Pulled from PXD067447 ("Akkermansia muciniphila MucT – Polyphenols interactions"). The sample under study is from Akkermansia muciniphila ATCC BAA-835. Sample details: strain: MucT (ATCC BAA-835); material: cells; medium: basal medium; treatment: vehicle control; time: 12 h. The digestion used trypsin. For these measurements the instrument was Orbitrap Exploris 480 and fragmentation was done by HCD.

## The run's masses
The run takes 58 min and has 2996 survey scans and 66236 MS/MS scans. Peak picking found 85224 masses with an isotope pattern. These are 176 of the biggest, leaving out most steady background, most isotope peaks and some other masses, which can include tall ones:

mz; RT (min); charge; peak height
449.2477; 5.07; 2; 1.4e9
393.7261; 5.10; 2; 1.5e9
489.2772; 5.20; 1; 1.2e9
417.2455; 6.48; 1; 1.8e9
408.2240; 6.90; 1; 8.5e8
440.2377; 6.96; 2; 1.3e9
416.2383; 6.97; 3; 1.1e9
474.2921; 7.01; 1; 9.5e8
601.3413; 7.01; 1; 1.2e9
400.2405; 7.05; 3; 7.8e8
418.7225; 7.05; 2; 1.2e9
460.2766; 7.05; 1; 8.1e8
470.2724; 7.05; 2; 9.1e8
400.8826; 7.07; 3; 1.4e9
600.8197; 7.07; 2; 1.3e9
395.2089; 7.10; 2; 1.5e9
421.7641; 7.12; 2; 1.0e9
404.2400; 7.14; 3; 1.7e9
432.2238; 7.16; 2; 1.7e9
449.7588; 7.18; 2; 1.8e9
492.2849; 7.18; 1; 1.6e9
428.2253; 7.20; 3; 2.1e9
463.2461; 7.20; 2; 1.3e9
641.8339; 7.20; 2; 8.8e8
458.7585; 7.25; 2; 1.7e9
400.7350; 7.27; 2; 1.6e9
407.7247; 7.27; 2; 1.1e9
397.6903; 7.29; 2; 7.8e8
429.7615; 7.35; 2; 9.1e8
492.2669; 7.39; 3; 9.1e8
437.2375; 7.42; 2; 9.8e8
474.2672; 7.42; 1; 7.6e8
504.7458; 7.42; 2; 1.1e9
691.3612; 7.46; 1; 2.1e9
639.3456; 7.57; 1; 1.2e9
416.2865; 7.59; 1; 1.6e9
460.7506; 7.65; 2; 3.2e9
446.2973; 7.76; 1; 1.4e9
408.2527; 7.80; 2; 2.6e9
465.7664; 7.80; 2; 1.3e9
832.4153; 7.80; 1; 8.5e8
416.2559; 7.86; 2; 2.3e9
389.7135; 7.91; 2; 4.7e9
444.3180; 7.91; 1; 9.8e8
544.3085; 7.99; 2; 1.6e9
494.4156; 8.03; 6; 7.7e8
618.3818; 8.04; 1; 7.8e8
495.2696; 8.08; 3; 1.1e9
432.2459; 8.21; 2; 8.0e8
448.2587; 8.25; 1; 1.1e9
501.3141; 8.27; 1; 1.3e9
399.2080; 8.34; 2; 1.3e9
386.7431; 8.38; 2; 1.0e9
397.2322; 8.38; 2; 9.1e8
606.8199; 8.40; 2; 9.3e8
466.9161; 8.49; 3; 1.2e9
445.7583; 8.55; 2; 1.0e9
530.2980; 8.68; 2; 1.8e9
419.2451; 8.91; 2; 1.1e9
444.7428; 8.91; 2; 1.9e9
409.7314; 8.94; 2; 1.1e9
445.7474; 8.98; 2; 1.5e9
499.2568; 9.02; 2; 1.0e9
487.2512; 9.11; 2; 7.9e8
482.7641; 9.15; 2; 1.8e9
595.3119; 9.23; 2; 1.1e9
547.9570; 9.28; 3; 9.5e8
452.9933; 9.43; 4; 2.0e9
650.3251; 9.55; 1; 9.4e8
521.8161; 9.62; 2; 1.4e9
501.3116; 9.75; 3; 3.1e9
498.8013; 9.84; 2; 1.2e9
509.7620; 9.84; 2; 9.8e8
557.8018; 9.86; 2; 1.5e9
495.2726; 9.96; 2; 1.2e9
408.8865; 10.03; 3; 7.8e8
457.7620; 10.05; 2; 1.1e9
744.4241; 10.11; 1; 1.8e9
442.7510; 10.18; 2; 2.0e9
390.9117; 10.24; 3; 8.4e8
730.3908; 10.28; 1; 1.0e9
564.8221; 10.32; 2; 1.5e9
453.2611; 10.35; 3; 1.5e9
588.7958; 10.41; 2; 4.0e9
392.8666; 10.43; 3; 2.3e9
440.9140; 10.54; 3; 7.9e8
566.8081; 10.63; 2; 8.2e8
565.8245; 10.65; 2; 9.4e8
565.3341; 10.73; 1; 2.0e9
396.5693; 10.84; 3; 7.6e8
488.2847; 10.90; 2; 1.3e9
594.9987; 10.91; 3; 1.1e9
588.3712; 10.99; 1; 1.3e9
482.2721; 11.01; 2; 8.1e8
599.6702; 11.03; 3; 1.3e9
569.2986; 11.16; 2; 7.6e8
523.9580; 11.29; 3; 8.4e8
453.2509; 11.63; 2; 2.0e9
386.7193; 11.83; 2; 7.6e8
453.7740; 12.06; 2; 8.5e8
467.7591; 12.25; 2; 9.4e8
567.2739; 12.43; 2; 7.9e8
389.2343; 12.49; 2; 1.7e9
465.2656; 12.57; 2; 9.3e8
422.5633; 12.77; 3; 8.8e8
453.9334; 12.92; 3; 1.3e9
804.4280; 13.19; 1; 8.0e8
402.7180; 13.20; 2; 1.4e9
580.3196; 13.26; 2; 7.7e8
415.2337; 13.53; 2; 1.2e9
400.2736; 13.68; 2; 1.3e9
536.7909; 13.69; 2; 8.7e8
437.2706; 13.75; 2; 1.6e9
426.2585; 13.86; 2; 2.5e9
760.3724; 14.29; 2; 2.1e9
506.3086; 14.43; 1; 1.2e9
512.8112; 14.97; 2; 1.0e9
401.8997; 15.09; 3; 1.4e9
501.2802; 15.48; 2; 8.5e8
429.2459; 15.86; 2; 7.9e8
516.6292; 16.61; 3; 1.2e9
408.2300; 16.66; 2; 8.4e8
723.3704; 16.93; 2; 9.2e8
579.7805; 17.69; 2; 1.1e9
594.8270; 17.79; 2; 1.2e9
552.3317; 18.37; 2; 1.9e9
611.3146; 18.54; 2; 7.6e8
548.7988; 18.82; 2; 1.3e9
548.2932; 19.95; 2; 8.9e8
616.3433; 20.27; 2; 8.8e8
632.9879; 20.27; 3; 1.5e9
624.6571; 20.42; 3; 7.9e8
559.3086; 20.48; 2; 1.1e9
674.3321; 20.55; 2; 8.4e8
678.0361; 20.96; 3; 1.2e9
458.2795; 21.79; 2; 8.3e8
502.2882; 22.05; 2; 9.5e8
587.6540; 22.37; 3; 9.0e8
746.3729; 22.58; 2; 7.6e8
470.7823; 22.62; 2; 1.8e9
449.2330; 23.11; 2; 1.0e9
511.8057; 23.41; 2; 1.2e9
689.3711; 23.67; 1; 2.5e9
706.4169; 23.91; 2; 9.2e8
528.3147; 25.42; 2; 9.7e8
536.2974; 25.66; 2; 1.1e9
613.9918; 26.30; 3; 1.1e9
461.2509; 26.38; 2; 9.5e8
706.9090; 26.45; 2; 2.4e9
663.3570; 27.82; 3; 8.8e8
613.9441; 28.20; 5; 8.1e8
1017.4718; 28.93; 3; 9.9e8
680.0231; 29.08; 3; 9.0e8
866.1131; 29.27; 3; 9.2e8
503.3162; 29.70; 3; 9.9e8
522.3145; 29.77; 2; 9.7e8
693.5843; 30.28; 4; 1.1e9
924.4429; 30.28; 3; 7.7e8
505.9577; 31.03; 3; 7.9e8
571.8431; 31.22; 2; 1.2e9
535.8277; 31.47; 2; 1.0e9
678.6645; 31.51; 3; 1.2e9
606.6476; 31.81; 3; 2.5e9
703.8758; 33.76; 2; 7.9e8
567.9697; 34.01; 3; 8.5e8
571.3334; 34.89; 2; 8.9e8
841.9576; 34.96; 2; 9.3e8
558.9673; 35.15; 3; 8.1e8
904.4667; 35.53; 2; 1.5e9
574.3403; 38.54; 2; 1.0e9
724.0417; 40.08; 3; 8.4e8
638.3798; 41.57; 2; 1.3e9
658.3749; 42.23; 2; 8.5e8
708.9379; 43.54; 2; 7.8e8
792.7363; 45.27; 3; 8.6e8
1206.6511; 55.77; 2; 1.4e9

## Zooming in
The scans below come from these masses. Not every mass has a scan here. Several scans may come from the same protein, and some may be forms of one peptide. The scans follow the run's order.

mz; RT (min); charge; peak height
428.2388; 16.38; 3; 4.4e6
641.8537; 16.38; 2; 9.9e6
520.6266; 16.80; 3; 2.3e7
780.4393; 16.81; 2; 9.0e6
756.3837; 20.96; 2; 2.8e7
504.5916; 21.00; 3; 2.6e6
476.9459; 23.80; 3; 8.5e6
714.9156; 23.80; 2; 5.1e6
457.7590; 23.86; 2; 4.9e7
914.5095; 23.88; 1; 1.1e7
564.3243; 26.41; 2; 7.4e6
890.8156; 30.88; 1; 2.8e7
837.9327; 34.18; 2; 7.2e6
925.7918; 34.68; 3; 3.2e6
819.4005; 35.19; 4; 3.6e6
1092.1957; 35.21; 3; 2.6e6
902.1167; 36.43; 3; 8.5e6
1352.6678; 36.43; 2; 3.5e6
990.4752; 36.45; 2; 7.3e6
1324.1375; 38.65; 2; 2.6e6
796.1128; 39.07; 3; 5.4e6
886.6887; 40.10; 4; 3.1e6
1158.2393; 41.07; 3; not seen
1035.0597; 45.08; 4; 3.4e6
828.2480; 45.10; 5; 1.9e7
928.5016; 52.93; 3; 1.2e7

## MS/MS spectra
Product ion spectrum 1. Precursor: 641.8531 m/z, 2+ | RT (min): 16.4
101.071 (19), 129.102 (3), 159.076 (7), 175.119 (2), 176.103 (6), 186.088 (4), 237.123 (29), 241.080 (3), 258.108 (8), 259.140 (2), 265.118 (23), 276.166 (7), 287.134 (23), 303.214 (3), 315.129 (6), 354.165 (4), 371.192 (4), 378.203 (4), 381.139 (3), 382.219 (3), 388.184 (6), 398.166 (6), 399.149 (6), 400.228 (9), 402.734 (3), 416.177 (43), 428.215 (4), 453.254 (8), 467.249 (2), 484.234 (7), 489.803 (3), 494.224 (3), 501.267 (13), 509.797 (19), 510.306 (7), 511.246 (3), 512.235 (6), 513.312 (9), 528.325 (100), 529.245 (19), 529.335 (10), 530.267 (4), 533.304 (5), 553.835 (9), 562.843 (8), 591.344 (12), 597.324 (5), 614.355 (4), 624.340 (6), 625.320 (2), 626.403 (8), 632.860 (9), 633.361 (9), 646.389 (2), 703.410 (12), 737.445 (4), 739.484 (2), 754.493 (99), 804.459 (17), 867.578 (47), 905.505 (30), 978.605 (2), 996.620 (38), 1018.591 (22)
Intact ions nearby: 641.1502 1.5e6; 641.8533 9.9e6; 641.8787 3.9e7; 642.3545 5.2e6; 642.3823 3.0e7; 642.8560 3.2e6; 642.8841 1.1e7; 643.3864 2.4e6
Marked peaks: 175.119 = y1; 237.123 = a2; 259.140 = y2-17; 265.118 = b2; 276.166 = y2; 378.203 = b3; 388.184 = y3-17; 402.734 = y7^2; 453.254 = y8^2; 509.797 = y9^2; 533.304 = y4; 646.389 = y5; 703.410 = y6; 804.459 = y7; 905.505 = y8; 1018.591 = y9
Ranking: {"TYLTTGIKETR": "99%"}
Source protein: Ribosome-binding ATPase YchF (ychF, B2UNH1)
Probably co-isolated: TGQEIILPQRK (2+), giving 159.076 = b2; 287.134 = b3; 303.214 = y2; 416.177 = b4; 528.325 = y4; 754.493 = y6; 867.578 = y7; 996.620 = y8

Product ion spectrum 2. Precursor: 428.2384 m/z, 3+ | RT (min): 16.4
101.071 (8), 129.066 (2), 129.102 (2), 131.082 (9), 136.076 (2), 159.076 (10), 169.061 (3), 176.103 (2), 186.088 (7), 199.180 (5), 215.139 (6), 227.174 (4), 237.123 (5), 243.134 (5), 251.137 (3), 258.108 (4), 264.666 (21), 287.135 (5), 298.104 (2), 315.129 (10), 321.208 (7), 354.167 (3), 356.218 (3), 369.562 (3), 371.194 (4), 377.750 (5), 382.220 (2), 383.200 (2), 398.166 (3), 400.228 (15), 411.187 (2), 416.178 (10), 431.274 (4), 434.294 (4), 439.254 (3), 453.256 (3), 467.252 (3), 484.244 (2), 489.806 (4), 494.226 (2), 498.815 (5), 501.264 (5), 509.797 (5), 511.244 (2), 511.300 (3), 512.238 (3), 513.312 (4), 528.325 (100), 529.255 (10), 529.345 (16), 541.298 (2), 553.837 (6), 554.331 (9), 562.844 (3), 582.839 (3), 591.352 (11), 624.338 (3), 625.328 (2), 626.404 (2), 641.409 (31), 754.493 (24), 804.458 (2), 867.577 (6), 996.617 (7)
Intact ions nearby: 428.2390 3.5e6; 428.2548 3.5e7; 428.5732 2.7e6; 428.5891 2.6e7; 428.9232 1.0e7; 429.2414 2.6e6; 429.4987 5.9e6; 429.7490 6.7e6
Same neutral mass as scan 1, at another charge and at about the same time. Recurring here: scan 1's y7, y8^2 and y9^2.
Marked peaks: 136.076 = Imm-Y; 237.123 = a2; 453.256 = y8^2; 509.797 = y9^2; 804.458 = y7
Ranking: {"TYLTTGIKETR": "90%"}
Source protein: Ribosome-binding ATPase YchF (ychF, B2UNH1)
Probably co-isolated: TGQEIILPQRK (3+), giving 159.076 = b2; 287.135 = b3; 416.178 = b4; 431.274 = y3; 528.325 = y4; 641.409 = y5; 754.493 = y6; 867.577 = y7; 996.617 = y8

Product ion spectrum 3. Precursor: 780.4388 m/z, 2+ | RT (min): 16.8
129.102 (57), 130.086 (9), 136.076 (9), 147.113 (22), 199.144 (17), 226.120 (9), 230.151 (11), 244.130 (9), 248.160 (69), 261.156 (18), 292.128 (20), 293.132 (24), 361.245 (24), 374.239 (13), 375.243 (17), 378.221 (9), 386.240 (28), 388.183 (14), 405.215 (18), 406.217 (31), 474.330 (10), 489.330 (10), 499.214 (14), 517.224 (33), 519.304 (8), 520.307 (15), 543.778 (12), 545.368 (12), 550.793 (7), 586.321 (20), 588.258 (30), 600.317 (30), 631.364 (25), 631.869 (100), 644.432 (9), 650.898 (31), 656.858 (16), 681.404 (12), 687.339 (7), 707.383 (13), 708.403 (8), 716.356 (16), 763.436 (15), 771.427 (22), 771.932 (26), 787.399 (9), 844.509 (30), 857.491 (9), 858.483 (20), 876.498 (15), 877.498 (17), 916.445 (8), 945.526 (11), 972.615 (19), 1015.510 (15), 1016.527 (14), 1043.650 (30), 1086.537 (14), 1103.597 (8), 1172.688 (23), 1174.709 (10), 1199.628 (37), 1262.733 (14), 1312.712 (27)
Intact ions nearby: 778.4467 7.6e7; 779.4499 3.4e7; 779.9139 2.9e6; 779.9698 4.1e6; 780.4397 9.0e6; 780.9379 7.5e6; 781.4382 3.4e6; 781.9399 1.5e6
Marked peaks: 129.102 = y1-18; 130.086 = y1-17; 147.113 = y1; 230.151 = y2-18; 244.130 = int(DK); 248.160 = y2; 361.245 = y3; 388.183 = b4; 474.330 = y4; 499.214 = b5-18; 517.224 = b5; 543.778 = b11^2; 545.368 = y5; 588.258 = b6; 600.317 = b12^2; 644.432 = y6; 650.898 = y12^2; 656.858 = b13^2; 707.383 = b14^2; 708.403 = y13^2; 716.356 = b7; 771.427 = precursor-18^2; 771.932 = precursor-17^2; 787.399 = b8; 844.509 = y8; 916.445 = b9; 972.615 = y9; 1015.510 = b10; 1043.650 = y10; 1086.537 = b11; 1172.688 = y11; 1199.628 = b12; 1312.712 = b13
Ranking: {"SGDKEAKAEVALITK": "99%"}
Source protein: Ribosome-binding ATPase YchF (ychF, B2UNH1)

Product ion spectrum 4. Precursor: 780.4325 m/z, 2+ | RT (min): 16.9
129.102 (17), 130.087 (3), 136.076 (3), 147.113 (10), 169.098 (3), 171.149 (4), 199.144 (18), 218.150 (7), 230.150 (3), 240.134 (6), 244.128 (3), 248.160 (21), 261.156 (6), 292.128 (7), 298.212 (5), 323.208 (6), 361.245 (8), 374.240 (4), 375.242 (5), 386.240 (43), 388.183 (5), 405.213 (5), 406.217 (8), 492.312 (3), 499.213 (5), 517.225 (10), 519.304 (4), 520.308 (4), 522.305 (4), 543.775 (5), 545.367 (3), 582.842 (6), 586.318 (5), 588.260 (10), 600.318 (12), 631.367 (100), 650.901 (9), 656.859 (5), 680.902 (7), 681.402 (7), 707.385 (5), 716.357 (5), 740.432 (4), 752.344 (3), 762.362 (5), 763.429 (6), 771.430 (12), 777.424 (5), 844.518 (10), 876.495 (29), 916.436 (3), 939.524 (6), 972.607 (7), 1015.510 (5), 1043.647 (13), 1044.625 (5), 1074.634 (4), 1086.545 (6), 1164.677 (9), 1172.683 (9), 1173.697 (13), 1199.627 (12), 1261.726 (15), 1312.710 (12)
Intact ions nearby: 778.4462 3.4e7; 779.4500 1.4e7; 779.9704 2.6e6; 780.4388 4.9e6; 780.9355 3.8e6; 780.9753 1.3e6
Same precursor as scan 3 and at about the same time. Shared peaks include that scan's y2, y3, y5, y8, y9, y10, y11 and y12^2.
Marked peaks: 129.102 = y1-18; 130.087 = y1-17; 147.113 = y1; 230.150 = y2-18; 248.160 = y2; 361.245 = y3; 388.183 = b4; 499.213 = b5-18; 517.225 = b5; 543.775 = b11^2; 545.367 = y5; 588.260 = b6; 600.318 = b12^2; 650.901 = y12^2; 656.859 = b13^2; 707.385 = b14^2; 716.357 = b7; 771.430 = precursor-18^2; 844.518 = y8; 916.436 = b9; 972.607 = y9; 1015.510 = b10; 1043.647 = y10; 1086.545 = b11; 1172.683 = y11; 1199.627 = b12; 1312.710 = b13
Ranking: {"SGDKEAKAEVALITK": "90%"}
Source protein: Ribosome-binding ATPase YchF (ychF, B2UNH1)
Probably co-isolated: VVVPPKGAAPSAVPAAK (2+), giving 199.144 = b2; 218.150 = y2; 298.212 = b3; 386.240 = y4; 740.432 = y8; 939.524 = y11; 1074.634 = b12; 1164.677 = y13; 1173.697 = b13; 1261.726 = y14

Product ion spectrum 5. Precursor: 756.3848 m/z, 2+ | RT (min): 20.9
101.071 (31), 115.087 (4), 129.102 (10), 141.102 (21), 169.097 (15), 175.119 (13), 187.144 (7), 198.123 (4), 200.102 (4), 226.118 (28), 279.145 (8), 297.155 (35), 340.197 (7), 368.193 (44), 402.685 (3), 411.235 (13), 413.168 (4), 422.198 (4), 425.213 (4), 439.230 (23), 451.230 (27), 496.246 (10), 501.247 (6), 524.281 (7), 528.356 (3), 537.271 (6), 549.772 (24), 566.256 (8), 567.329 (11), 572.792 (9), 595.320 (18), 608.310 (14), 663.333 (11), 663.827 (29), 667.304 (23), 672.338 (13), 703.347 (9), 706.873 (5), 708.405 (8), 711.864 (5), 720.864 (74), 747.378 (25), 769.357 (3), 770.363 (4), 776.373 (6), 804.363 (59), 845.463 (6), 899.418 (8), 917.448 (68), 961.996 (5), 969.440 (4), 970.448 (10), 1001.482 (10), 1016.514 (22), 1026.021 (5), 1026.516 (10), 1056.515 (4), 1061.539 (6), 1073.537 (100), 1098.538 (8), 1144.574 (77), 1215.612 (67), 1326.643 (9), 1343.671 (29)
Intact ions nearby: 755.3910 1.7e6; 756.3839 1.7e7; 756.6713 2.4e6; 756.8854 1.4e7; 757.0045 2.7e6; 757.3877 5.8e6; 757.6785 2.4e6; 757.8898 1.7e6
Marked peaks: 101.071 = Imm-Q; 141.102 = a2; 169.097 = b2; 175.119 = y1; 198.123 = int(PQ-28); 200.102 = int(QA); 226.118 = int(PQ); 279.145 = b3-18; 297.155 = b3; 340.197 = a4; 368.193 = b4; 411.235 = a5; 425.213 = int(PQAAG); 439.230 = b5; 451.230 = y3; 524.281 = int(PQAAGV); 537.271 = y9^2; 566.256 = y4; 567.329 = a7; 572.792 = y10^2; 595.320 = b7; 608.310 = y11^2; 663.333 = y12-18^2; 663.827 = y12-17^2; 667.304 = y5; 672.338 = y12^2; 708.405 = b8; 711.864 = y13-18^2; 720.864 = y13^2; 747.378 = precursor-18^2; 804.363 = y6; 845.463 = b9; 917.448 = y7; 1016.514 = y8; 1056.515 = y9-17; 1061.539 = b11; 1073.537 = y9; 1144.574 = y10; 1215.612 = y11; 1326.643 = y12-17; 1343.671 = y12
Ranking: {"APQAAGVIHTDFER": "99%"}
Source protein: Ribosome-binding ATPase YchF (ychF, B2UNH1)

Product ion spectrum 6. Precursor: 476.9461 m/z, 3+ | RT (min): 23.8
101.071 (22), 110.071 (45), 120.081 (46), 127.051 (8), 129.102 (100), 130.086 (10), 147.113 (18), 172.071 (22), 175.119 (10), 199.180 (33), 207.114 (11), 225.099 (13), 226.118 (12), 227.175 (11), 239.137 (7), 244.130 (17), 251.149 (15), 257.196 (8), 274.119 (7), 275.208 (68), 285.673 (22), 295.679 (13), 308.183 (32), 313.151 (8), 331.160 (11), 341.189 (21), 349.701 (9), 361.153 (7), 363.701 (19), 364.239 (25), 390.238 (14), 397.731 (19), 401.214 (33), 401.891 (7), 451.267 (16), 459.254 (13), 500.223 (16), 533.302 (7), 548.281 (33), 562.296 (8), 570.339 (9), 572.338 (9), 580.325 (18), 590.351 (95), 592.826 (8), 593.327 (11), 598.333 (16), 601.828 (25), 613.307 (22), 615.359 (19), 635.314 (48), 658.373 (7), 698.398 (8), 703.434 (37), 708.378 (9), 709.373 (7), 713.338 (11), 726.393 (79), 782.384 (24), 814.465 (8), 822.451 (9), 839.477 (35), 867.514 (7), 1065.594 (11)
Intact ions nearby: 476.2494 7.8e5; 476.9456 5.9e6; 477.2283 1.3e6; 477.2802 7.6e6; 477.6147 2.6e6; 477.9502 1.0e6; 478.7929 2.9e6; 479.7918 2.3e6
Marked peaks: 101.071 = Imm-Q; 110.071 = Imm-H; 120.081 = Imm-F; 129.102 = y1-18; 130.086 = y1-17; 147.113 = y1; 199.180 = a2; 225.099 = int(HS); 227.175 = b2; 239.137 = y4^2; 244.130 = int(DK); 251.149 = int(LH); 257.196 = y2-18; 275.208 = y2; 295.679 = y5^2; 313.151 = int(SDK-18); 331.160 = int(SDK); 363.701 = b6^2; 390.238 = y3; 451.267 = b4; 459.254 = y4-18; 500.223 = int(HSFQ); 533.302 = y9^2; 570.339 = a5; 572.338 = y5-18; 580.325 = b5-18; 590.351 = y5; 592.826 = y10-18^2; 593.327 = y10-18^2 M+1; 598.333 = b5; 601.828 = y10^2; 658.373 = y11^2; 698.398 = a6; 703.434 = y6; 708.378 = b6-18; 709.373 = b6-17; 726.393 = b6; 814.465 = y7-17; 822.451 = b7-17; 839.477 = b7; 1065.594 = y9
Ranking: {"LLHSFQLLSDKK": "99%"}
Source protein: Ribosome-binding ATPase YchF (ychF, B2UNH1)

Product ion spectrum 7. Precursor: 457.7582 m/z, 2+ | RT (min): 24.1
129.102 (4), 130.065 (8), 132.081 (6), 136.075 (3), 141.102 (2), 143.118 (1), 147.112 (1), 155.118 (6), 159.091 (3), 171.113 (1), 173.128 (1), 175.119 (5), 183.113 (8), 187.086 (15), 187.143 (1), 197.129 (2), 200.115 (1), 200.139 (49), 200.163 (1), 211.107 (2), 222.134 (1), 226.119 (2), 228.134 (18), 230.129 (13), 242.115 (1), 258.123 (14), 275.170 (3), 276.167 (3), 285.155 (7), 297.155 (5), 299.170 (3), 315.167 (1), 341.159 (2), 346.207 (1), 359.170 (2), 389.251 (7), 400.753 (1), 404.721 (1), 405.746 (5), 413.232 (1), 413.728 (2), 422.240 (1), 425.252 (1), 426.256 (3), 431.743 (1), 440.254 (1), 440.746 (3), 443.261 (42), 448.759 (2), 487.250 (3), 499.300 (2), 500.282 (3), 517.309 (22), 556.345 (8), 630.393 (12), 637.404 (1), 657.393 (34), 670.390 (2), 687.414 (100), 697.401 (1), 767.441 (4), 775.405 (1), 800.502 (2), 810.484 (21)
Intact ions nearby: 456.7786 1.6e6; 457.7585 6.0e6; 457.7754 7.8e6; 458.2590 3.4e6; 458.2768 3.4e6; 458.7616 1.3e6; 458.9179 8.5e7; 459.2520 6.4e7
Marked peaks: 129.102 = y1-18; 147.112 = y1; 159.091 = Imm-W; 200.139 = y2-18; 222.134 = y5^2; 226.119 = int(PAG); 230.129 = a2; 258.123 = b2; 275.170 = y3; 297.155 = int(PAGA); 341.159 = b3-18; 346.207 = y4; 359.170 = b3; 413.232 = y8-18^2; 413.728 = y8-17^2; 422.240 = y8^2; 443.261 = y5; 448.759 = precursor-18^2; 556.345 = y6; 657.393 = y7
Ranking: {"AWTIPAGAK": "99%"}
Source protein: Ribosome-binding ATPase YchF (ychF, B2UNH1)
Probably co-isolated: NLGIQLTR (2+), giving 175.119 = y1; 228.134 = b2; 276.167 = y2; 285.155 = b3; 389.251 = y3; 517.309 = y4; 630.393 = y5; 687.414 = y6; 800.502 = y7

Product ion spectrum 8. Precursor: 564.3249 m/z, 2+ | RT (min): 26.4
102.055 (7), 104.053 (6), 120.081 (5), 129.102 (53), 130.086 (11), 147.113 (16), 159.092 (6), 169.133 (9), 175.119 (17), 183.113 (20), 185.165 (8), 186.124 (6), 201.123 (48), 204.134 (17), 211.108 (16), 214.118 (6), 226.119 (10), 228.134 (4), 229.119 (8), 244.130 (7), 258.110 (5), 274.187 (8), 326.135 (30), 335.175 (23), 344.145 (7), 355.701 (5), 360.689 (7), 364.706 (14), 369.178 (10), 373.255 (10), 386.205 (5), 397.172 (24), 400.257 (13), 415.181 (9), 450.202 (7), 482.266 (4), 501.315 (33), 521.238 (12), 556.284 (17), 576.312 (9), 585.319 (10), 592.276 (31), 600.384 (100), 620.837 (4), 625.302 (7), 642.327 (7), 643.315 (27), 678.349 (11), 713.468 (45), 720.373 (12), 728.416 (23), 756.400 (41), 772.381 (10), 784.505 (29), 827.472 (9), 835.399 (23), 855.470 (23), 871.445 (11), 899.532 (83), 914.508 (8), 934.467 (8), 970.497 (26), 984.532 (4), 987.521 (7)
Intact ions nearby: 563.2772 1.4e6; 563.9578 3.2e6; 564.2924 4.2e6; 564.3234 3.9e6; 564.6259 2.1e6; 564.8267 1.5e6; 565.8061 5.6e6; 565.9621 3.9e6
Marked peaks: 102.055 = a1; 175.119 = y1; 201.123 = a2; 211.108 = b2-18; 228.134 = int(VQ); 229.119 = b2; 274.187 = y2; 326.135 = b3-18; 344.145 = b3; 373.255 = y3; 397.172 = b4-18; 415.181 = b4; 501.315 = y4; 600.384 = y5; 713.468 = y6; 784.505 = y7; 899.532 = y8
Ranking: {"EVDAIVQVVR": "99%"}
Source protein: Ribosome-binding ATPase YchF (ychF, B2UNH1)
Probably co-isolated: GNRLDSLVDKAADMGK (3+), giving 147.113 = y1; 204.134 = y2; 335.175 = y3; 450.202 = y4; 521.238 = y5; 556.284 = b5; 592.276 = y6; 643.315 = b6; 720.373 = y7; 756.400 = b7; 835.399 = y8; 855.470 = b8; 934.467 = y9; 970.497 = b9

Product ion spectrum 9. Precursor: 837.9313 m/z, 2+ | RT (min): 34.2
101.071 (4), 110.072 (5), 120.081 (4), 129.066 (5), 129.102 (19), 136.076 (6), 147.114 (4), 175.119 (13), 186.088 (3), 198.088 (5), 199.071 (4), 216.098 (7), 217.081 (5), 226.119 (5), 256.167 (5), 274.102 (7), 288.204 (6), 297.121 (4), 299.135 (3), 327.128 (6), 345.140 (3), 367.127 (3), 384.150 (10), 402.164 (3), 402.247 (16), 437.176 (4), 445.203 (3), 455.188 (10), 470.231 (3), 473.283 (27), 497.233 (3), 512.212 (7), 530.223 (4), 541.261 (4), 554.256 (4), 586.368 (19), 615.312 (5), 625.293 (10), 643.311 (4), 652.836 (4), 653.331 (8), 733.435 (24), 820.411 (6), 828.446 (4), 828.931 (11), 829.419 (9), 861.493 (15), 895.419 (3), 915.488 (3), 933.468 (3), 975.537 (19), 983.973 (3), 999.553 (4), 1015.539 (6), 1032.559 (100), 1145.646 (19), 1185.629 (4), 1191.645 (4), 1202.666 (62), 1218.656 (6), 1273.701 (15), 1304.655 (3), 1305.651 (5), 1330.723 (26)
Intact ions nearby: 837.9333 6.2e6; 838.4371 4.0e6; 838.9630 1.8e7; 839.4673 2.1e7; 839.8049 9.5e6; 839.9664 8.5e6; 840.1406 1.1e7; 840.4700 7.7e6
Marked peaks: 101.071 = a2; 120.081 = Imm-F; 129.066 = b2; 175.119 = y1; 186.088 = int(AN); 198.088 = b3-18; 199.071 = int(SE-18); 216.098 = b3; 217.081 = int(SE); 274.102 = int(SEG); 288.204 = y2; 327.128 = b4-18; 345.140 = b4; 384.150 = b5-18; 402.164 = b5; 402.247 = y3; 455.188 = b6-18; 473.283 = y4; 512.212 = b7-18; 530.223 = b7; 586.368 = y5; 615.312 = a8; 625.293 = b8-18; 643.311 = b8; 733.435 = y6; 828.931 = precursor-18^2; 829.419 = precursor-17^2; 861.493 = y7; 975.537 = y8; 1015.539 = y9-17; 1032.559 = y9; 1145.646 = y10; 1185.629 = y11-17; 1202.666 = y11; 1273.701 = y12; 1330.723 = y13
Ranking: {"GASEGAGLGNQFLANIR": "99%"}
Source protein: Ribosome-binding ATPase YchF (ychF, B2UNH1)

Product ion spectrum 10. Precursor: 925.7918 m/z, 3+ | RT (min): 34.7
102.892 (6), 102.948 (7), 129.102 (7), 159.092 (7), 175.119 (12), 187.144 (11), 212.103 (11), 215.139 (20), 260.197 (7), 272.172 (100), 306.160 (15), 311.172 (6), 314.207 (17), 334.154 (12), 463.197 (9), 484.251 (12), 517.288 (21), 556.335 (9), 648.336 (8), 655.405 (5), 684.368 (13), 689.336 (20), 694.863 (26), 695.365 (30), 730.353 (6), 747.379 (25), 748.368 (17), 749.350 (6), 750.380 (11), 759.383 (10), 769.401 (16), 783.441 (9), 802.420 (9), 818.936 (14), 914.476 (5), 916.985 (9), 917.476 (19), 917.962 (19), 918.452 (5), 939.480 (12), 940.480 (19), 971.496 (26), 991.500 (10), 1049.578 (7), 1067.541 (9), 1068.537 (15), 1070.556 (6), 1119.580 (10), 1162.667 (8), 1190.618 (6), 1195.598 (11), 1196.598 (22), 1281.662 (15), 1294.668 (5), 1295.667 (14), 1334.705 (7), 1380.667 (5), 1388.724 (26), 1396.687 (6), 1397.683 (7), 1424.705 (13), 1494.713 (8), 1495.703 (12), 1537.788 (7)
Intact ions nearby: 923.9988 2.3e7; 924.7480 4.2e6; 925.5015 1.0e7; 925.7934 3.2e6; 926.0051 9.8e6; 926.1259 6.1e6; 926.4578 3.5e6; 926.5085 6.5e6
Marked peaks: 175.119 = y1; 272.172 = y2; 311.172 = b3-17; 484.251 = y4; 684.368 = y6; 730.353 = b7-17; 747.379 = b7; 783.441 = y7; 914.476 = y8; 971.496 = y9; 991.500 = b9; 1281.662 = y12; 1396.687 = y13; 1397.683 = y13 M+1; 1494.713 = b13
Ranking: {"KAQAANYPFC[Propionamide]TIDPNVGMVTVPDPR": "70%"}
Source protein: Ribosome-binding ATPase YchF (ychF, B2UNH1), if the peptide is right

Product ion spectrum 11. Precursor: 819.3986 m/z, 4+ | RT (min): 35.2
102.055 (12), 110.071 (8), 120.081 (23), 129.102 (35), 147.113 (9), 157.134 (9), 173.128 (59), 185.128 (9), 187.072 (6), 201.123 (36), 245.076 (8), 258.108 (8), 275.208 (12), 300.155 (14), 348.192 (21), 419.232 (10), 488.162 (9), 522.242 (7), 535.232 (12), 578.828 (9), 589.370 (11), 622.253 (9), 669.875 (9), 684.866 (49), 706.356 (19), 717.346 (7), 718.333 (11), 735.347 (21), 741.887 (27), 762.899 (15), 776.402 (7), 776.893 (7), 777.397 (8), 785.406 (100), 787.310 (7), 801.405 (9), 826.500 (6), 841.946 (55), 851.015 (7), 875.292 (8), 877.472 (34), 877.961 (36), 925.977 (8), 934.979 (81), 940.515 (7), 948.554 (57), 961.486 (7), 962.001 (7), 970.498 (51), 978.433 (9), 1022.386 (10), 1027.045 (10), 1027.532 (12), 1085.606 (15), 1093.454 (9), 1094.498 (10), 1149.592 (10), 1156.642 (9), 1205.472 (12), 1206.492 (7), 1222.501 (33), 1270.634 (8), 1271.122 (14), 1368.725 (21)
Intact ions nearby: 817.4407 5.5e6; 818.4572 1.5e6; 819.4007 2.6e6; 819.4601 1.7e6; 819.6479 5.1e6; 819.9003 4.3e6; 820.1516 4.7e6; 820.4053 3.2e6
Marked peaks: 102.055 = Imm-E; 110.071 = Imm-H; 120.081 = Imm-F; 129.102 = y1-18; 147.113 = y1; 157.134 = int(LA-28); 173.128 = a2; 185.128 = int(LA); 187.072 = int(AD); 201.123 = b2; 245.076 = int(ED); 258.108 = int(ADA); 275.208 = y2; 300.155 = int(LAD); 348.192 = b3; 419.232 = b4; 488.162 = int(NEDE); 522.242 = b5; 578.828 = y10^2; 589.370 = y5; 684.866 = y12^2; 717.346 = b7-18; 735.347 = b7; 741.887 = y13^2; 776.402 = y14-18^2; 776.893 = y14-17^2; 777.397 = y14-17^2 M+1; 785.406 = y14^2; 841.946 = y15^2; 877.472 = y16^2; 925.977 = y17-18^2; 934.979 = y17^2; 948.554 = y8; 961.486 = y18-18^2; 970.498 = y18^2; 978.433 = b9; 1027.045 = y19^2; 1085.606 = y9; 1093.454 = b10; 1156.642 = y10; 1205.472 = b11-17; 1222.501 = b11; 1368.725 = y12
Ranking: {"SIFACNVNEDELADAISNPDAHPYVSQVKK": "99%"}
Source protein: Ribosome-binding ATPase YchF (ychF, B2UNH1)

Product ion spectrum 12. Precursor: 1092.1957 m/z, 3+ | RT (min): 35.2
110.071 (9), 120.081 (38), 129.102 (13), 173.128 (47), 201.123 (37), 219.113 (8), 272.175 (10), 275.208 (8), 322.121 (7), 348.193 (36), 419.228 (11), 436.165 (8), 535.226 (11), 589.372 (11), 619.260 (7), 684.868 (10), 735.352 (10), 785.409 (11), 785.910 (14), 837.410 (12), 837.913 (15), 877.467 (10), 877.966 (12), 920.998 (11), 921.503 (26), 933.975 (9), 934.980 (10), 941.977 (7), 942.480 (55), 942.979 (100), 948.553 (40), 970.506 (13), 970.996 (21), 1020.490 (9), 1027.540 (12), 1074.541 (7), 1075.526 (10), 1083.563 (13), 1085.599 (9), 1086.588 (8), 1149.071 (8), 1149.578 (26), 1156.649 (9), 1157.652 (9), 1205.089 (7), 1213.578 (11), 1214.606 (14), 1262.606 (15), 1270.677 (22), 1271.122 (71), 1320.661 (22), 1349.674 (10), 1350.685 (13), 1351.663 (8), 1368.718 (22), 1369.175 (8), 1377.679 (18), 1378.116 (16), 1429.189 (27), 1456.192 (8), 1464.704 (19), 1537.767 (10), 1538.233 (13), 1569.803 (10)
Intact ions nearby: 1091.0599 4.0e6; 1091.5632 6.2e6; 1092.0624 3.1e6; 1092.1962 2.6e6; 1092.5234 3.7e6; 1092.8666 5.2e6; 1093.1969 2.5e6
Same neutral mass as scan 11, at another charge and at about the same time. Recurring here: that scan's y9, y10, y12, y12^2, y14^2, y16^2, y17^2 and y18^2.
Marked peaks: 110.071 = Imm-H; 120.081 = Imm-F; 129.102 = y1-18; 173.128 = a2; 201.123 = b2; 275.208 = y2; 322.121 = int(FAC); 348.193 = b3; 419.228 = b4; 436.165 = int(FACN); 589.372 = y5; 619.260 = b6-17; 684.868 = y12^2; 735.352 = b7; 785.409 = y14^2; 785.910 = y14^2 M+1; 877.467 = y16^2; 877.966 = y16^2 M+1; 934.980 = y17^2; 948.553 = y8; 970.506 = y18^2; 1085.599 = y9; 1149.071 = y21^2; 1156.649 = y10; 1157.652 = y10 M+1; 1205.089 = y22-17^2; 1213.578 = y22^2; 1368.718 = y12; 1378.116 = b26-18^2; 1569.803 = y14
Ranking: {"SIFACNVNEDELADAISNPDAHPYVSQVKK": "99%"}
Source protein: Ribosome-binding ATPase YchF (ychF, B2UNH1)

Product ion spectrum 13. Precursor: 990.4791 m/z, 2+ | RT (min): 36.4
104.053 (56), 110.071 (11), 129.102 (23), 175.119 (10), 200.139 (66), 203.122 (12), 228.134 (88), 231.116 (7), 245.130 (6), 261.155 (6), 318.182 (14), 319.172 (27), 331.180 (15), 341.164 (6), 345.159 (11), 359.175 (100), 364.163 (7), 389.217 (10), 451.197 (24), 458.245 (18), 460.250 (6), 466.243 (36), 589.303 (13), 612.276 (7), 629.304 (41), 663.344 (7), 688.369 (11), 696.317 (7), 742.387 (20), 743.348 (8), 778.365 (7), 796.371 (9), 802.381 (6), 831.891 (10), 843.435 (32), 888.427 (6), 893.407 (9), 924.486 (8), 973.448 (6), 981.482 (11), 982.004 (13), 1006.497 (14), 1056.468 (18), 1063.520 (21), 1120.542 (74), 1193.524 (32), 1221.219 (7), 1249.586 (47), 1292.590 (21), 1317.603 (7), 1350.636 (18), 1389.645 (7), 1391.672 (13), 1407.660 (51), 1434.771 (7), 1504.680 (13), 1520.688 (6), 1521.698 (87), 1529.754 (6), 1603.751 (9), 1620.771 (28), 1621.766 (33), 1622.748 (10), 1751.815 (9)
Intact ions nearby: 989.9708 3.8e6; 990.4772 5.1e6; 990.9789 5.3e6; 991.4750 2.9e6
Marked peaks: 110.071 = Imm-H; 129.102 = y1-18; 261.155 = y3; 318.182 = b3; 364.163 = y4; 389.217 = b4; 451.197 = y5; 460.250 = b5; 589.303 = b6; 663.344 = y7; 688.369 = b7; 778.365 = y8; 796.371 = y15^2; 831.891 = y16^2; 888.427 = y17^2; 893.407 = y9; 924.486 = b9; 981.482 = precursor-18^2; 1056.468 = y10; 1193.524 = y11; 1292.590 = y12; 1317.603 = b12; 1391.672 = y13; 1520.688 = y14; 1529.754 = b14
Ranking: {"GFIAAEVVHYDDLVSCGGK": "99%"}
Source protein: Ribosome-binding ATPase YchF (ychF, B2UNH1)
Probably co-isolated: NLMVNGTEGGYTLYFGSR (2+), giving 175.119 = y1; 228.134 = b2; 319.172 = y3; 359.175 = b3; 458.245 = b4; 466.243 = y4; 629.304 = b6; 742.387 = y6; 843.435 = y7; 1006.497 = y8; 1063.520 = y9; 1120.542 = y10; 1249.586 = y11; 1350.636 = b13; 1521.698 = y14

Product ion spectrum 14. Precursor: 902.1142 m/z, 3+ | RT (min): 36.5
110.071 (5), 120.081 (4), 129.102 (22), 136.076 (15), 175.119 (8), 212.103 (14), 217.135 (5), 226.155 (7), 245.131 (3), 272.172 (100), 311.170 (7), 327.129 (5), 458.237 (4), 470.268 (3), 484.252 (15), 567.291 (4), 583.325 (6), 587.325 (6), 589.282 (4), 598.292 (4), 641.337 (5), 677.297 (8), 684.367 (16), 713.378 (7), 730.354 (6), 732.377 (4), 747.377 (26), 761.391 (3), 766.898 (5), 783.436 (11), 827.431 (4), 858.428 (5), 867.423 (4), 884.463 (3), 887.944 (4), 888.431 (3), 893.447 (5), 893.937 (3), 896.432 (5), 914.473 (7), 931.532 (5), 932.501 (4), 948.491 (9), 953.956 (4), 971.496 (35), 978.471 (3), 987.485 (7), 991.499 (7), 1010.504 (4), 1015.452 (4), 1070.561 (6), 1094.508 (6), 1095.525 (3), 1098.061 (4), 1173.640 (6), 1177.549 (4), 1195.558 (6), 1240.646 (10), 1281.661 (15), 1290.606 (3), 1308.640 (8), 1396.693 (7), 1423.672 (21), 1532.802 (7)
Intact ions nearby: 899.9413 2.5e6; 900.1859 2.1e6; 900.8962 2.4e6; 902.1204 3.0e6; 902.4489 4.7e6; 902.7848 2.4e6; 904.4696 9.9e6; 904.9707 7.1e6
Marked peaks: 120.081 = Imm-F; 136.076 = Imm-Y; 175.119 = y1; 212.103 = int(PN); 217.135 = int(PF-28); 245.131 = int(PF); 272.172 = y2; 311.170 = b3-17; 327.129 = int(DPN); 470.268 = b5; 484.252 = y4; 567.291 = b6-17; 583.325 = y5; 589.282 = b11-18^2; 641.337 = y12^2; 677.297 = int(PFCTID); 684.367 = y6; 730.354 = b7-17; 747.377 = b7; 783.436 = y7; 867.423 = b16^2; 896.432 = precursor-17^3; 914.473 = y8; 971.496 = y9; 991.499 = b9; 1070.561 = y10; 1094.508 = b10; 1177.549 = b11-18; 1195.558 = b11; 1281.661 = y12; 1308.640 = b12; 1396.693 = y13; 1423.672 = b13
Ranking: {"KAQAANYPFCTIDPNVGMVTVPDPR": "99%"}
Source protein: Ribosome-binding ATPase YchF (ychF, B2UNH1)

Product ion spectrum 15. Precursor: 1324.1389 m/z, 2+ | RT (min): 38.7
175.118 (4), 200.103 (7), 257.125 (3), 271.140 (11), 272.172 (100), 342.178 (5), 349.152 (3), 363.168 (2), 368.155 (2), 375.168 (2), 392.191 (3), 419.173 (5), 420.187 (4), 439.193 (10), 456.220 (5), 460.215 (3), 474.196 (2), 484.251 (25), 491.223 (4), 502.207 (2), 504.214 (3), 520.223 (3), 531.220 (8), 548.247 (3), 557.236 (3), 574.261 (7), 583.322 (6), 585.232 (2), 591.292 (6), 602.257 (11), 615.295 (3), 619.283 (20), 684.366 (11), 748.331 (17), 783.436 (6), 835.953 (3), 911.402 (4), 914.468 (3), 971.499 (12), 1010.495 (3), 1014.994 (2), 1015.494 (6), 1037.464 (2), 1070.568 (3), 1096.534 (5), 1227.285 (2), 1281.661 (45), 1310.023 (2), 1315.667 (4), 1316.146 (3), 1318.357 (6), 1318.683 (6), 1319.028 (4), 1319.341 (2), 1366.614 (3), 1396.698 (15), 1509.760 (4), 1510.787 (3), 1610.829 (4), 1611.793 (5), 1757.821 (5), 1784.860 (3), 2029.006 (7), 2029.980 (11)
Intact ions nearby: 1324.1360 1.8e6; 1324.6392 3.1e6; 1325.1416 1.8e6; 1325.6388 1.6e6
Against scan 14, the neutral mass is about 57.06 Da lighter. The peaks in common include scan 14's y5, y6, y7, y8, y9, y10, y12 and y13. Shifted by that mass: that scan's b10 to 1037.464 (b9 here), b13 to 1366.614 (b12 here).
Marked peaks: 175.118 = y1; 200.103 = b2; 257.125 = int(AAN); 271.140 = b3; 272.172 = y2; 342.178 = b4; 349.152 = int(ANY); 375.168 = int(NYP); 419.173 = int(PFC[Propionamide]); 420.187 = int(AANY); 439.193 = b5-17; 456.220 = b5; 484.251 = y4; 504.214 = int(C[Propionamide]TID); 520.223 = int(PFC[Propionamide]T); 583.322 = y5; 591.292 = a6; 602.257 = b6-17; 619.283 = b6; 684.366 = y6; 748.331 = int(PFC[Propionamide]TID); 783.436 = y7; 914.468 = y8; 971.499 = y9; 1014.994 = y18^2; 1037.464 = b9; 1070.568 = y10; 1096.534 = y19^2; 1281.661 = y12; 1366.614 = b12; 1396.698 = y13; 1509.760 = y14; 1610.829 = y15; 1784.860 = y16; 2029.006 = y18
Ranking: {"AQAANYPFC[Propionamide]TIDPNVGMVTVPDPR": "90%"}
Source protein: Ribosome-binding ATPase YchF (ychF, B2UNH1)

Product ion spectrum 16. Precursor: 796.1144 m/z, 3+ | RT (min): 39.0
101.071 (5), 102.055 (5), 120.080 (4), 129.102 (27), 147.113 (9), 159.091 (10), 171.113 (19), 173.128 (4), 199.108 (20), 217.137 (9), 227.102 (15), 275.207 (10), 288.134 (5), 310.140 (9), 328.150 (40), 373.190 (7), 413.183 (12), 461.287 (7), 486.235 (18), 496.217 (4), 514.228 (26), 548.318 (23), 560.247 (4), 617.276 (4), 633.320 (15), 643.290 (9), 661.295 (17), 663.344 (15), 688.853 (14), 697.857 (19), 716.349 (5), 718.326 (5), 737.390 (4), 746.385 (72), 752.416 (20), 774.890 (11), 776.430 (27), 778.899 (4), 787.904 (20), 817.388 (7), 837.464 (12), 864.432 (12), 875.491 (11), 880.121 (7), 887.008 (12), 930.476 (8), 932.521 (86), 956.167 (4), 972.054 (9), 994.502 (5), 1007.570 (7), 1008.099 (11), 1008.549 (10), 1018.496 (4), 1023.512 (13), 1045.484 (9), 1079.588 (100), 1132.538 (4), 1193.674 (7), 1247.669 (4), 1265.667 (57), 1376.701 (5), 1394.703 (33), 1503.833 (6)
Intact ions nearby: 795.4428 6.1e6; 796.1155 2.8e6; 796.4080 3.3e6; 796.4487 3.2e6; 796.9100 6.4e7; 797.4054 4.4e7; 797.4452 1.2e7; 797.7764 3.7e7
Marked peaks: 101.071 = Imm-Q; 120.080 = Imm-F; 217.137 = a2; 373.190 = b3; 752.416 = y14^2; 837.464 = y16^2; 887.008 = y17^2; 972.054 = y19^2; 1007.570 = y20^2; 1008.549 = y9; 1193.674 = b12; 1503.833 = y14
Ranking: {"MLQAGIVGLPNVGKSTLFNAVTR": "90%"}
Source protein: Ribosome-binding ATPase YchF (ychF, B2UNH1)

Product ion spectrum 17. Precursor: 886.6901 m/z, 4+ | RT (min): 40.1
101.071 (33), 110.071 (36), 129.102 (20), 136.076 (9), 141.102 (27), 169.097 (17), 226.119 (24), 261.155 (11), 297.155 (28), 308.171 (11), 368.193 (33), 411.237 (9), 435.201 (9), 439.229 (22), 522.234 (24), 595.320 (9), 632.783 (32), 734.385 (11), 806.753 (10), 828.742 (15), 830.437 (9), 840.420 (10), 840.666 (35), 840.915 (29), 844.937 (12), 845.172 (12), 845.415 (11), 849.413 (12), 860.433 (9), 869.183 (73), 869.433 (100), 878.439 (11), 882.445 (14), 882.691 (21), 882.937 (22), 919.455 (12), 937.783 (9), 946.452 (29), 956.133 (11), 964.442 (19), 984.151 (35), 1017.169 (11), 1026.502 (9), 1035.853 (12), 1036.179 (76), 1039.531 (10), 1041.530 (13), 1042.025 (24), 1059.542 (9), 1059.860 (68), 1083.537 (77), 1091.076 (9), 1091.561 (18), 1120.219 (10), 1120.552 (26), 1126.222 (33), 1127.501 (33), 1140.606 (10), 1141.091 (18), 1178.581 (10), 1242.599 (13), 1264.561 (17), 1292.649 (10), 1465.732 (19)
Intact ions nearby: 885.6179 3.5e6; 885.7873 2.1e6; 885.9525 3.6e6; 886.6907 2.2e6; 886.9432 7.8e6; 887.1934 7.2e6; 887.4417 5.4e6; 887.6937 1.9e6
Marked peaks: 101.071 = Imm-Q; 110.071 = Imm-H; 129.102 = y1-18; 136.076 = Imm-Y; 141.102 = a2; 169.097 = b2; 261.155 = y3; 297.155 = b3; 368.193 = b4; 411.237 = a5; 435.201 = y4; 439.229 = b5; 522.234 = y5; 595.320 = b7; 632.783 = y11^2; 734.385 = y7; 840.420 = b16-18^2; 840.915 = b16-17^2; 849.413 = y8; 964.442 = y9; 1041.530 = b20^2; 1042.025 = b20^2 M+1; 1127.501 = y10; 1264.561 = y11
Ranking: {"APQAAGVIHTDFERGFIAAEVVHYDDLVSC[Propionamide]GGK": "40%"}
Source protein: Ribosome-binding ATPase YchF (ychF, B2UNH1), if the peptide is right

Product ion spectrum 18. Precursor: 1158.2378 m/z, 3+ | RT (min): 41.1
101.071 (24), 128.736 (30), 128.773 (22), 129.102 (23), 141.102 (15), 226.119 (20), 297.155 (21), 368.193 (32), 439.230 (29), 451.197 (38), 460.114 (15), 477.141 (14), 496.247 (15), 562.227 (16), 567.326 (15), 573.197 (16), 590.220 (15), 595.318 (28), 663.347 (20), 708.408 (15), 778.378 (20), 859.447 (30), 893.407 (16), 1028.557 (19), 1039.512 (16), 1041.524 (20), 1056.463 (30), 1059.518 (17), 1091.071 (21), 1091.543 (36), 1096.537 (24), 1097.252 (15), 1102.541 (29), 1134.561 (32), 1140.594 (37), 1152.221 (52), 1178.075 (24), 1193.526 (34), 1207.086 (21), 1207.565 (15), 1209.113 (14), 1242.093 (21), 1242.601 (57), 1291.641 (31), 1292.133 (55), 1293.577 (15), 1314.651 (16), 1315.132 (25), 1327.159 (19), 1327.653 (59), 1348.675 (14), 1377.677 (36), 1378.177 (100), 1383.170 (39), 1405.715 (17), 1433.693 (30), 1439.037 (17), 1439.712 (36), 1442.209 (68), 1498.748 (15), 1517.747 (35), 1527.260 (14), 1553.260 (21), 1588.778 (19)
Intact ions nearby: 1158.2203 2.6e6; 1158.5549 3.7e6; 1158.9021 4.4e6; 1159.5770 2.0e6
Compared with scan 13, this peptide measures about 1492.75 Da heavier. Recurring here: that scan's y5, y7, y8, y9, y10 and y11.
Marked peaks: 101.071 = Imm-Q; 129.102 = y1-18; 141.102 = a2; 297.155 = b3; 368.193 = b4; 439.230 = b5; 451.197 = y5; 496.247 = b6; 567.326 = a7; 595.318 = b7; 663.347 = y7; 708.408 = b8; 778.378 = y8; 893.407 = y9; 1041.524 = b20^2; 1056.463 = y10; 1059.518 = y20-18^2; 1091.071 = b21^2; 1134.561 = y32^3; 1140.594 = b22^2; 1152.221 = precursor-18^3; 1193.526 = y11; 1209.113 = b23^2; 1383.170 = y25^2; 1439.712 = y26^2; 1517.747 = y28^2; 1553.260 = y29^2; 1588.778 = y30^2
Ranking: {"APQAAGVIHTDFERGFIAAEVVHYDDLVSCGGK": "90%"}
Source protein: Ribosome-binding ATPase YchF (ychF, B2UNH1)

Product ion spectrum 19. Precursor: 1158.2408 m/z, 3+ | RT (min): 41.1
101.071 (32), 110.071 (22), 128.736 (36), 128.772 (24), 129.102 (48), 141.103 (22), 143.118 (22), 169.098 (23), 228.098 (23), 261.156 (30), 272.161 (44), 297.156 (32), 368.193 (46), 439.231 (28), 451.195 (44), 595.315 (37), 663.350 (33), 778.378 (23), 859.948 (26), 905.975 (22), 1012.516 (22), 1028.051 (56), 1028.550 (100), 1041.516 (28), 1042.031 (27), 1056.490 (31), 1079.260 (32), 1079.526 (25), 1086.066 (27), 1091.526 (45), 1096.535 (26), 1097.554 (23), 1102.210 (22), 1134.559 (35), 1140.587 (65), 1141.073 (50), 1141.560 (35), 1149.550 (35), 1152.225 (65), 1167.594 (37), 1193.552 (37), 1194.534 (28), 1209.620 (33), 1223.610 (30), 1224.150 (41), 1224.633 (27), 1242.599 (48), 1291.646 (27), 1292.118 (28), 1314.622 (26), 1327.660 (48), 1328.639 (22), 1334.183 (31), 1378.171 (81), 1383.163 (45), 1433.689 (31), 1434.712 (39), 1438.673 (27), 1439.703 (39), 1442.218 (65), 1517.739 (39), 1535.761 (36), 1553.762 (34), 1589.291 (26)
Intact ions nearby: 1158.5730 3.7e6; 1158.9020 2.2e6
Same precursor as scan 18 and at about the same time. Shared peaks include scan 18's b22^2, y5, y7, y8, y25^2, y26^2, y28^2 and y32^3.
Marked peaks: 101.071 = Imm-Q; 110.071 = Imm-H; 129.102 = y1-18; 141.103 = a2; 169.098 = b2; 261.156 = y3; 297.156 = b3; 368.193 = b4; 439.231 = b5; 451.195 = y5; 595.315 = b7; 663.350 = y7; 778.378 = y8; 905.975 = b17^2; 1041.516 = b20^2; 1102.210 = y31^3; 1134.559 = y32^3; 1140.587 = b22^2; 1152.225 = precursor-18^3; 1314.622 = y24^2; 1383.163 = y25^2; 1439.703 = y26^2; 1517.739 = y28^2
Ranking: {"APQAAGVIHTDFERGFIAAEVVHYDDLVSCGGK": "90%"}
Source protein: Ribosome-binding ATPase YchF (ychF, B2UNH1)

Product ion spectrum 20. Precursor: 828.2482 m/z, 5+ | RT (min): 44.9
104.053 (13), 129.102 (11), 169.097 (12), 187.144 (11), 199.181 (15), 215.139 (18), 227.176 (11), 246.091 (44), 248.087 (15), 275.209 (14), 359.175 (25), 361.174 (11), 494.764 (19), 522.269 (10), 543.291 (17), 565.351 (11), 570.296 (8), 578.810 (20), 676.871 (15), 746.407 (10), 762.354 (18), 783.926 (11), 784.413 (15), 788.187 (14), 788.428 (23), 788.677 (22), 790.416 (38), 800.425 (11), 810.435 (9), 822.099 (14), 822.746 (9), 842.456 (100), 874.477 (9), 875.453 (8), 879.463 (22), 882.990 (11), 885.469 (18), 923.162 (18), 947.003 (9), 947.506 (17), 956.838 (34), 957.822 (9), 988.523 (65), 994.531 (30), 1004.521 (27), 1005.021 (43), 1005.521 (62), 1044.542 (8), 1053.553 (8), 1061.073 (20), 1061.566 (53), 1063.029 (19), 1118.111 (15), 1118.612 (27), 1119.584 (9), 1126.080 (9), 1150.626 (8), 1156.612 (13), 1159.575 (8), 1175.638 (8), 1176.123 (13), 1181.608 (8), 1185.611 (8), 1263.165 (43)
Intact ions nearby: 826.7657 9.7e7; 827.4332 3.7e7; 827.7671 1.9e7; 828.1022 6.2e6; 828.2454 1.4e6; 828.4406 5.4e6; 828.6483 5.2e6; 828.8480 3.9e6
Marked peaks: 129.102 = y1-18; 199.181 = a2; 227.176 = b2; 275.209 = y2; 494.764 = b9^2; 543.291 = b10^2; 570.296 = b11-17^2; 578.810 = b11^2; 676.871 = b13-18^2; 800.425 = b7-17; 842.456 = y21^3; 874.477 = b8; 885.469 = y22^3; 923.162 = y23^3; 956.838 = y24^3; 988.523 = b9; 994.531 = y25^3; 1150.626 = y19^2; 1156.612 = b11; 1263.165 = y21^2
Ranking: {"LLPHLNEGNPALTLEPQLDDDERKLLHSFQLLSDKK": "90%"}
Source protein: Ribosome-binding ATPase YchF (ychF, B2UNH1)

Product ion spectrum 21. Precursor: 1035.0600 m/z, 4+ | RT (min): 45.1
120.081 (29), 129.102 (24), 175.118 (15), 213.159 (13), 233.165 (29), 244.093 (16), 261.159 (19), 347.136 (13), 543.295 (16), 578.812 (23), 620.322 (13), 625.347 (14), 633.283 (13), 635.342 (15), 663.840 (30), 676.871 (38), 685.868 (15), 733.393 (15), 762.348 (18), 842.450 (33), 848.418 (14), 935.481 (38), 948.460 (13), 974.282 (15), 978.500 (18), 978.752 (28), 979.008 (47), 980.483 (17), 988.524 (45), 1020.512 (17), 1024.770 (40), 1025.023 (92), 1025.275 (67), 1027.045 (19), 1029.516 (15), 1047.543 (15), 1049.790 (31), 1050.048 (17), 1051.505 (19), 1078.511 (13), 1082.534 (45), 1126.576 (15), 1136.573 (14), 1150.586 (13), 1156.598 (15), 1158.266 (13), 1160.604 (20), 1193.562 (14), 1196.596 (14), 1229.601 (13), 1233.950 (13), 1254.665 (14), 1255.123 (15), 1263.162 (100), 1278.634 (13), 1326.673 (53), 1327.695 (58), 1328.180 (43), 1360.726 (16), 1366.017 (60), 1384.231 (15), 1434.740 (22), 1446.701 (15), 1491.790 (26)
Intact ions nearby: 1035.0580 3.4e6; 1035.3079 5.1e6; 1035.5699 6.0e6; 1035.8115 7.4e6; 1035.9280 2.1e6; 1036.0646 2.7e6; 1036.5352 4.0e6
The same neutral mass as scan 20, at another charge and at about the same time. The peaks in common include that scan's b9, b10^2, b11, b11^2, y21^2 and y21^3.
Marked peaks: 120.081 = Imm-F; 129.102 = y1-18; 543.295 = b10^2; 578.812 = b11^2; 635.342 = b12^2; 676.871 = b13-18^2; 685.868 = b13^2; 842.450 = y21^3; 988.524 = b9; 1025.023 = b19-17^2; 1082.534 = b20-17^2; 1150.586 = y30^3; 1156.598 = b11; 1254.665 = y21-17^2; 1263.162 = y21^2; 1327.695 = y22^2; 1384.231 = y23^2; 1434.740 = y24^2
Ranking: {"LLPHLNEGNPALTLEPQLDDDERKLLHSFQLLSDKK": "60%"}
Source protein: Ribosome-binding ATPase YchF (ychF, B2UNH1), if the peptide is right

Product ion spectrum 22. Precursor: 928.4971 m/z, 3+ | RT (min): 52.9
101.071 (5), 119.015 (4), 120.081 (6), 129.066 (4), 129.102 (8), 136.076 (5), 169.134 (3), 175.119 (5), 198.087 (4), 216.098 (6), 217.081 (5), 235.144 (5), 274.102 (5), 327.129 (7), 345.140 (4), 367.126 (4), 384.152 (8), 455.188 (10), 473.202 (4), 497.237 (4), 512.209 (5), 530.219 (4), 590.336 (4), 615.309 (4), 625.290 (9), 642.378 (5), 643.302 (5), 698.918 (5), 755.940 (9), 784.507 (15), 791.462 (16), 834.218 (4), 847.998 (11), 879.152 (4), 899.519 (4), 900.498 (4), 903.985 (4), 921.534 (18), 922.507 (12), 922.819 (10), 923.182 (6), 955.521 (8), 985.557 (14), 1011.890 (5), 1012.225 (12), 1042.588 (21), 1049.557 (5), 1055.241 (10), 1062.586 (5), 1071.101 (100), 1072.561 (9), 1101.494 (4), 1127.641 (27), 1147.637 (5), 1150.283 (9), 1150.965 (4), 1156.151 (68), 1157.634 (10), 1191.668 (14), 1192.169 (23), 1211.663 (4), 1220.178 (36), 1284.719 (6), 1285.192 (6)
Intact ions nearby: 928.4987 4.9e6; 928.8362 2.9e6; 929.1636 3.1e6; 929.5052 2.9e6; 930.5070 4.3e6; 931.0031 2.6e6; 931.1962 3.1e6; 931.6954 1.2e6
Compared with scan 9, the neutral mass is about 1108.62 Da heavier. Shared peaks include that scan's b2, b3, b4, b7, b8 and y1.
Marked peaks: 101.071 = a2; 120.081 = Imm-F; 129.066 = b2; 175.119 = y1; 198.087 = b3-18; 216.098 = b3; 217.081 = int(SE); 274.102 = int(SEG); 327.129 = b4-18; 345.140 = b4; 384.152 = b5-18; 455.188 = b6-18; 473.202 = b6; 512.209 = b7-18; 530.219 = b7; 615.309 = a8; 625.290 = b8-18; 642.378 = y11^2; 643.302 = b8; 698.918 = y12^2; 755.940 = y13^2; 784.507 = y7; 791.462 = y14^2; 847.998 = y15^2; 899.519 = y8; 921.534 = y16^2; 922.507 = precursor-18^3; 922.819 = precursor-17^3; 985.557 = y17^2; 1042.588 = y18^2; 1062.586 = y19-17^2; 1071.101 = y19^2; 1127.641 = y10; 1147.637 = y21-17^2; 1156.151 = y21^2; 1191.668 = y22^2; 1192.169 = y22^2 M+1; 1211.663 = y23-17^2; 1220.178 = y23^2; 1284.719 = y24^2
Ranking: {"GASEGAGLGNQFLANIREVDAIVQVVR": "99%"}
Source protein: Ribosome-binding ATPase YchF (ychF, B2UNH1)

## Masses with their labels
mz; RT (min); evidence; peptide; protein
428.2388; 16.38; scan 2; TYLTTGIKETR; ychF
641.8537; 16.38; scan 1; TYLTTGIKETR; ychF
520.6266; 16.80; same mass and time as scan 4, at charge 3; SGDKEAKAEVALITK; ychF
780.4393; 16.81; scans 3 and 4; SGDKEAKAEVALITK; ychF
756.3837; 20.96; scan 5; APQAAGVIHTDFER; ychF
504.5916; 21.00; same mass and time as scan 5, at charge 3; APQAAGVIHTDFER; ychF
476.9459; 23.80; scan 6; LLHSFQLLSDKK; ychF
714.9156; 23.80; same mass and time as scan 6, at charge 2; LLHSFQLLSDKK; ychF
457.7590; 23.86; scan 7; AWTIPAGAK; ychF
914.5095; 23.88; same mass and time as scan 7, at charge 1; AWTIPAGAK; ychF
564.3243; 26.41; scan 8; EVDAIVQVVR; ychF
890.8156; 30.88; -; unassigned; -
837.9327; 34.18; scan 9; GASEGAGLGNQFLANIR; ychF
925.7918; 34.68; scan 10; KAQAANYPFC[Propionamide]TIDPNVGMVTVPDPR (uncertain); ychF, if the peptide is right
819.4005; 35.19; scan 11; SIFACNVNEDELADAISNPDAHPYVSQVKK; ychF
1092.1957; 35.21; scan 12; SIFACNVNEDELADAISNPDAHPYVSQVKK; ychF
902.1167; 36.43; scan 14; KAQAANYPFCTIDPNVGMVTVPDPR; ychF
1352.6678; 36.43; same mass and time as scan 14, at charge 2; KAQAANYPFCTIDPNVGMVTVPDPR; ychF
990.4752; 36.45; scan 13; GFIAAEVVHYDDLVSCGGK; ychF
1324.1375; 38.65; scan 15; AQAANYPFC[Propionamide]TIDPNVGMVTVPDPR; ychF
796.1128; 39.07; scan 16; MLQAGIVGLPNVGKSTLFNAVTR; ychF
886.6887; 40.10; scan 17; APQAAGVIHTDFERGFIAAEVVHYDDLVSC[Propionamide]GGK (only a guess); ychF, if the peptide is right
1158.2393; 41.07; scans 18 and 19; APQAAGVIHTDFERGFIAAEVVHYDDLVSCGGK; ychF
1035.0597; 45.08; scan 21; LLPHLNEGNPALTLEPQLDDDERKLLHSFQLLSDKK (uncertain); ychF, if the peptide is right
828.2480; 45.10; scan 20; LLPHLNEGNPALTLEPQLDDDERKLLHSFQLLSDKK; ychF
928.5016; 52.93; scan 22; GASEGAGLGNQFLANIREVDAIVQVVR; ychF

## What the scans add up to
- Scans 1, 2, 3, 4, 5, 6, 7, 8, 9, 11, 12, 13, 14, 15, 16, 18, 19, 20 and 22: 15 peptides of Ribosome-binding ATPase YchF (ychF, B2UNH1). These scans cover residues 1-23, 26-50, 79-105, 153-233 and 291-343 of its 373 residues. Scans 10, 17 and 21 may belong here too.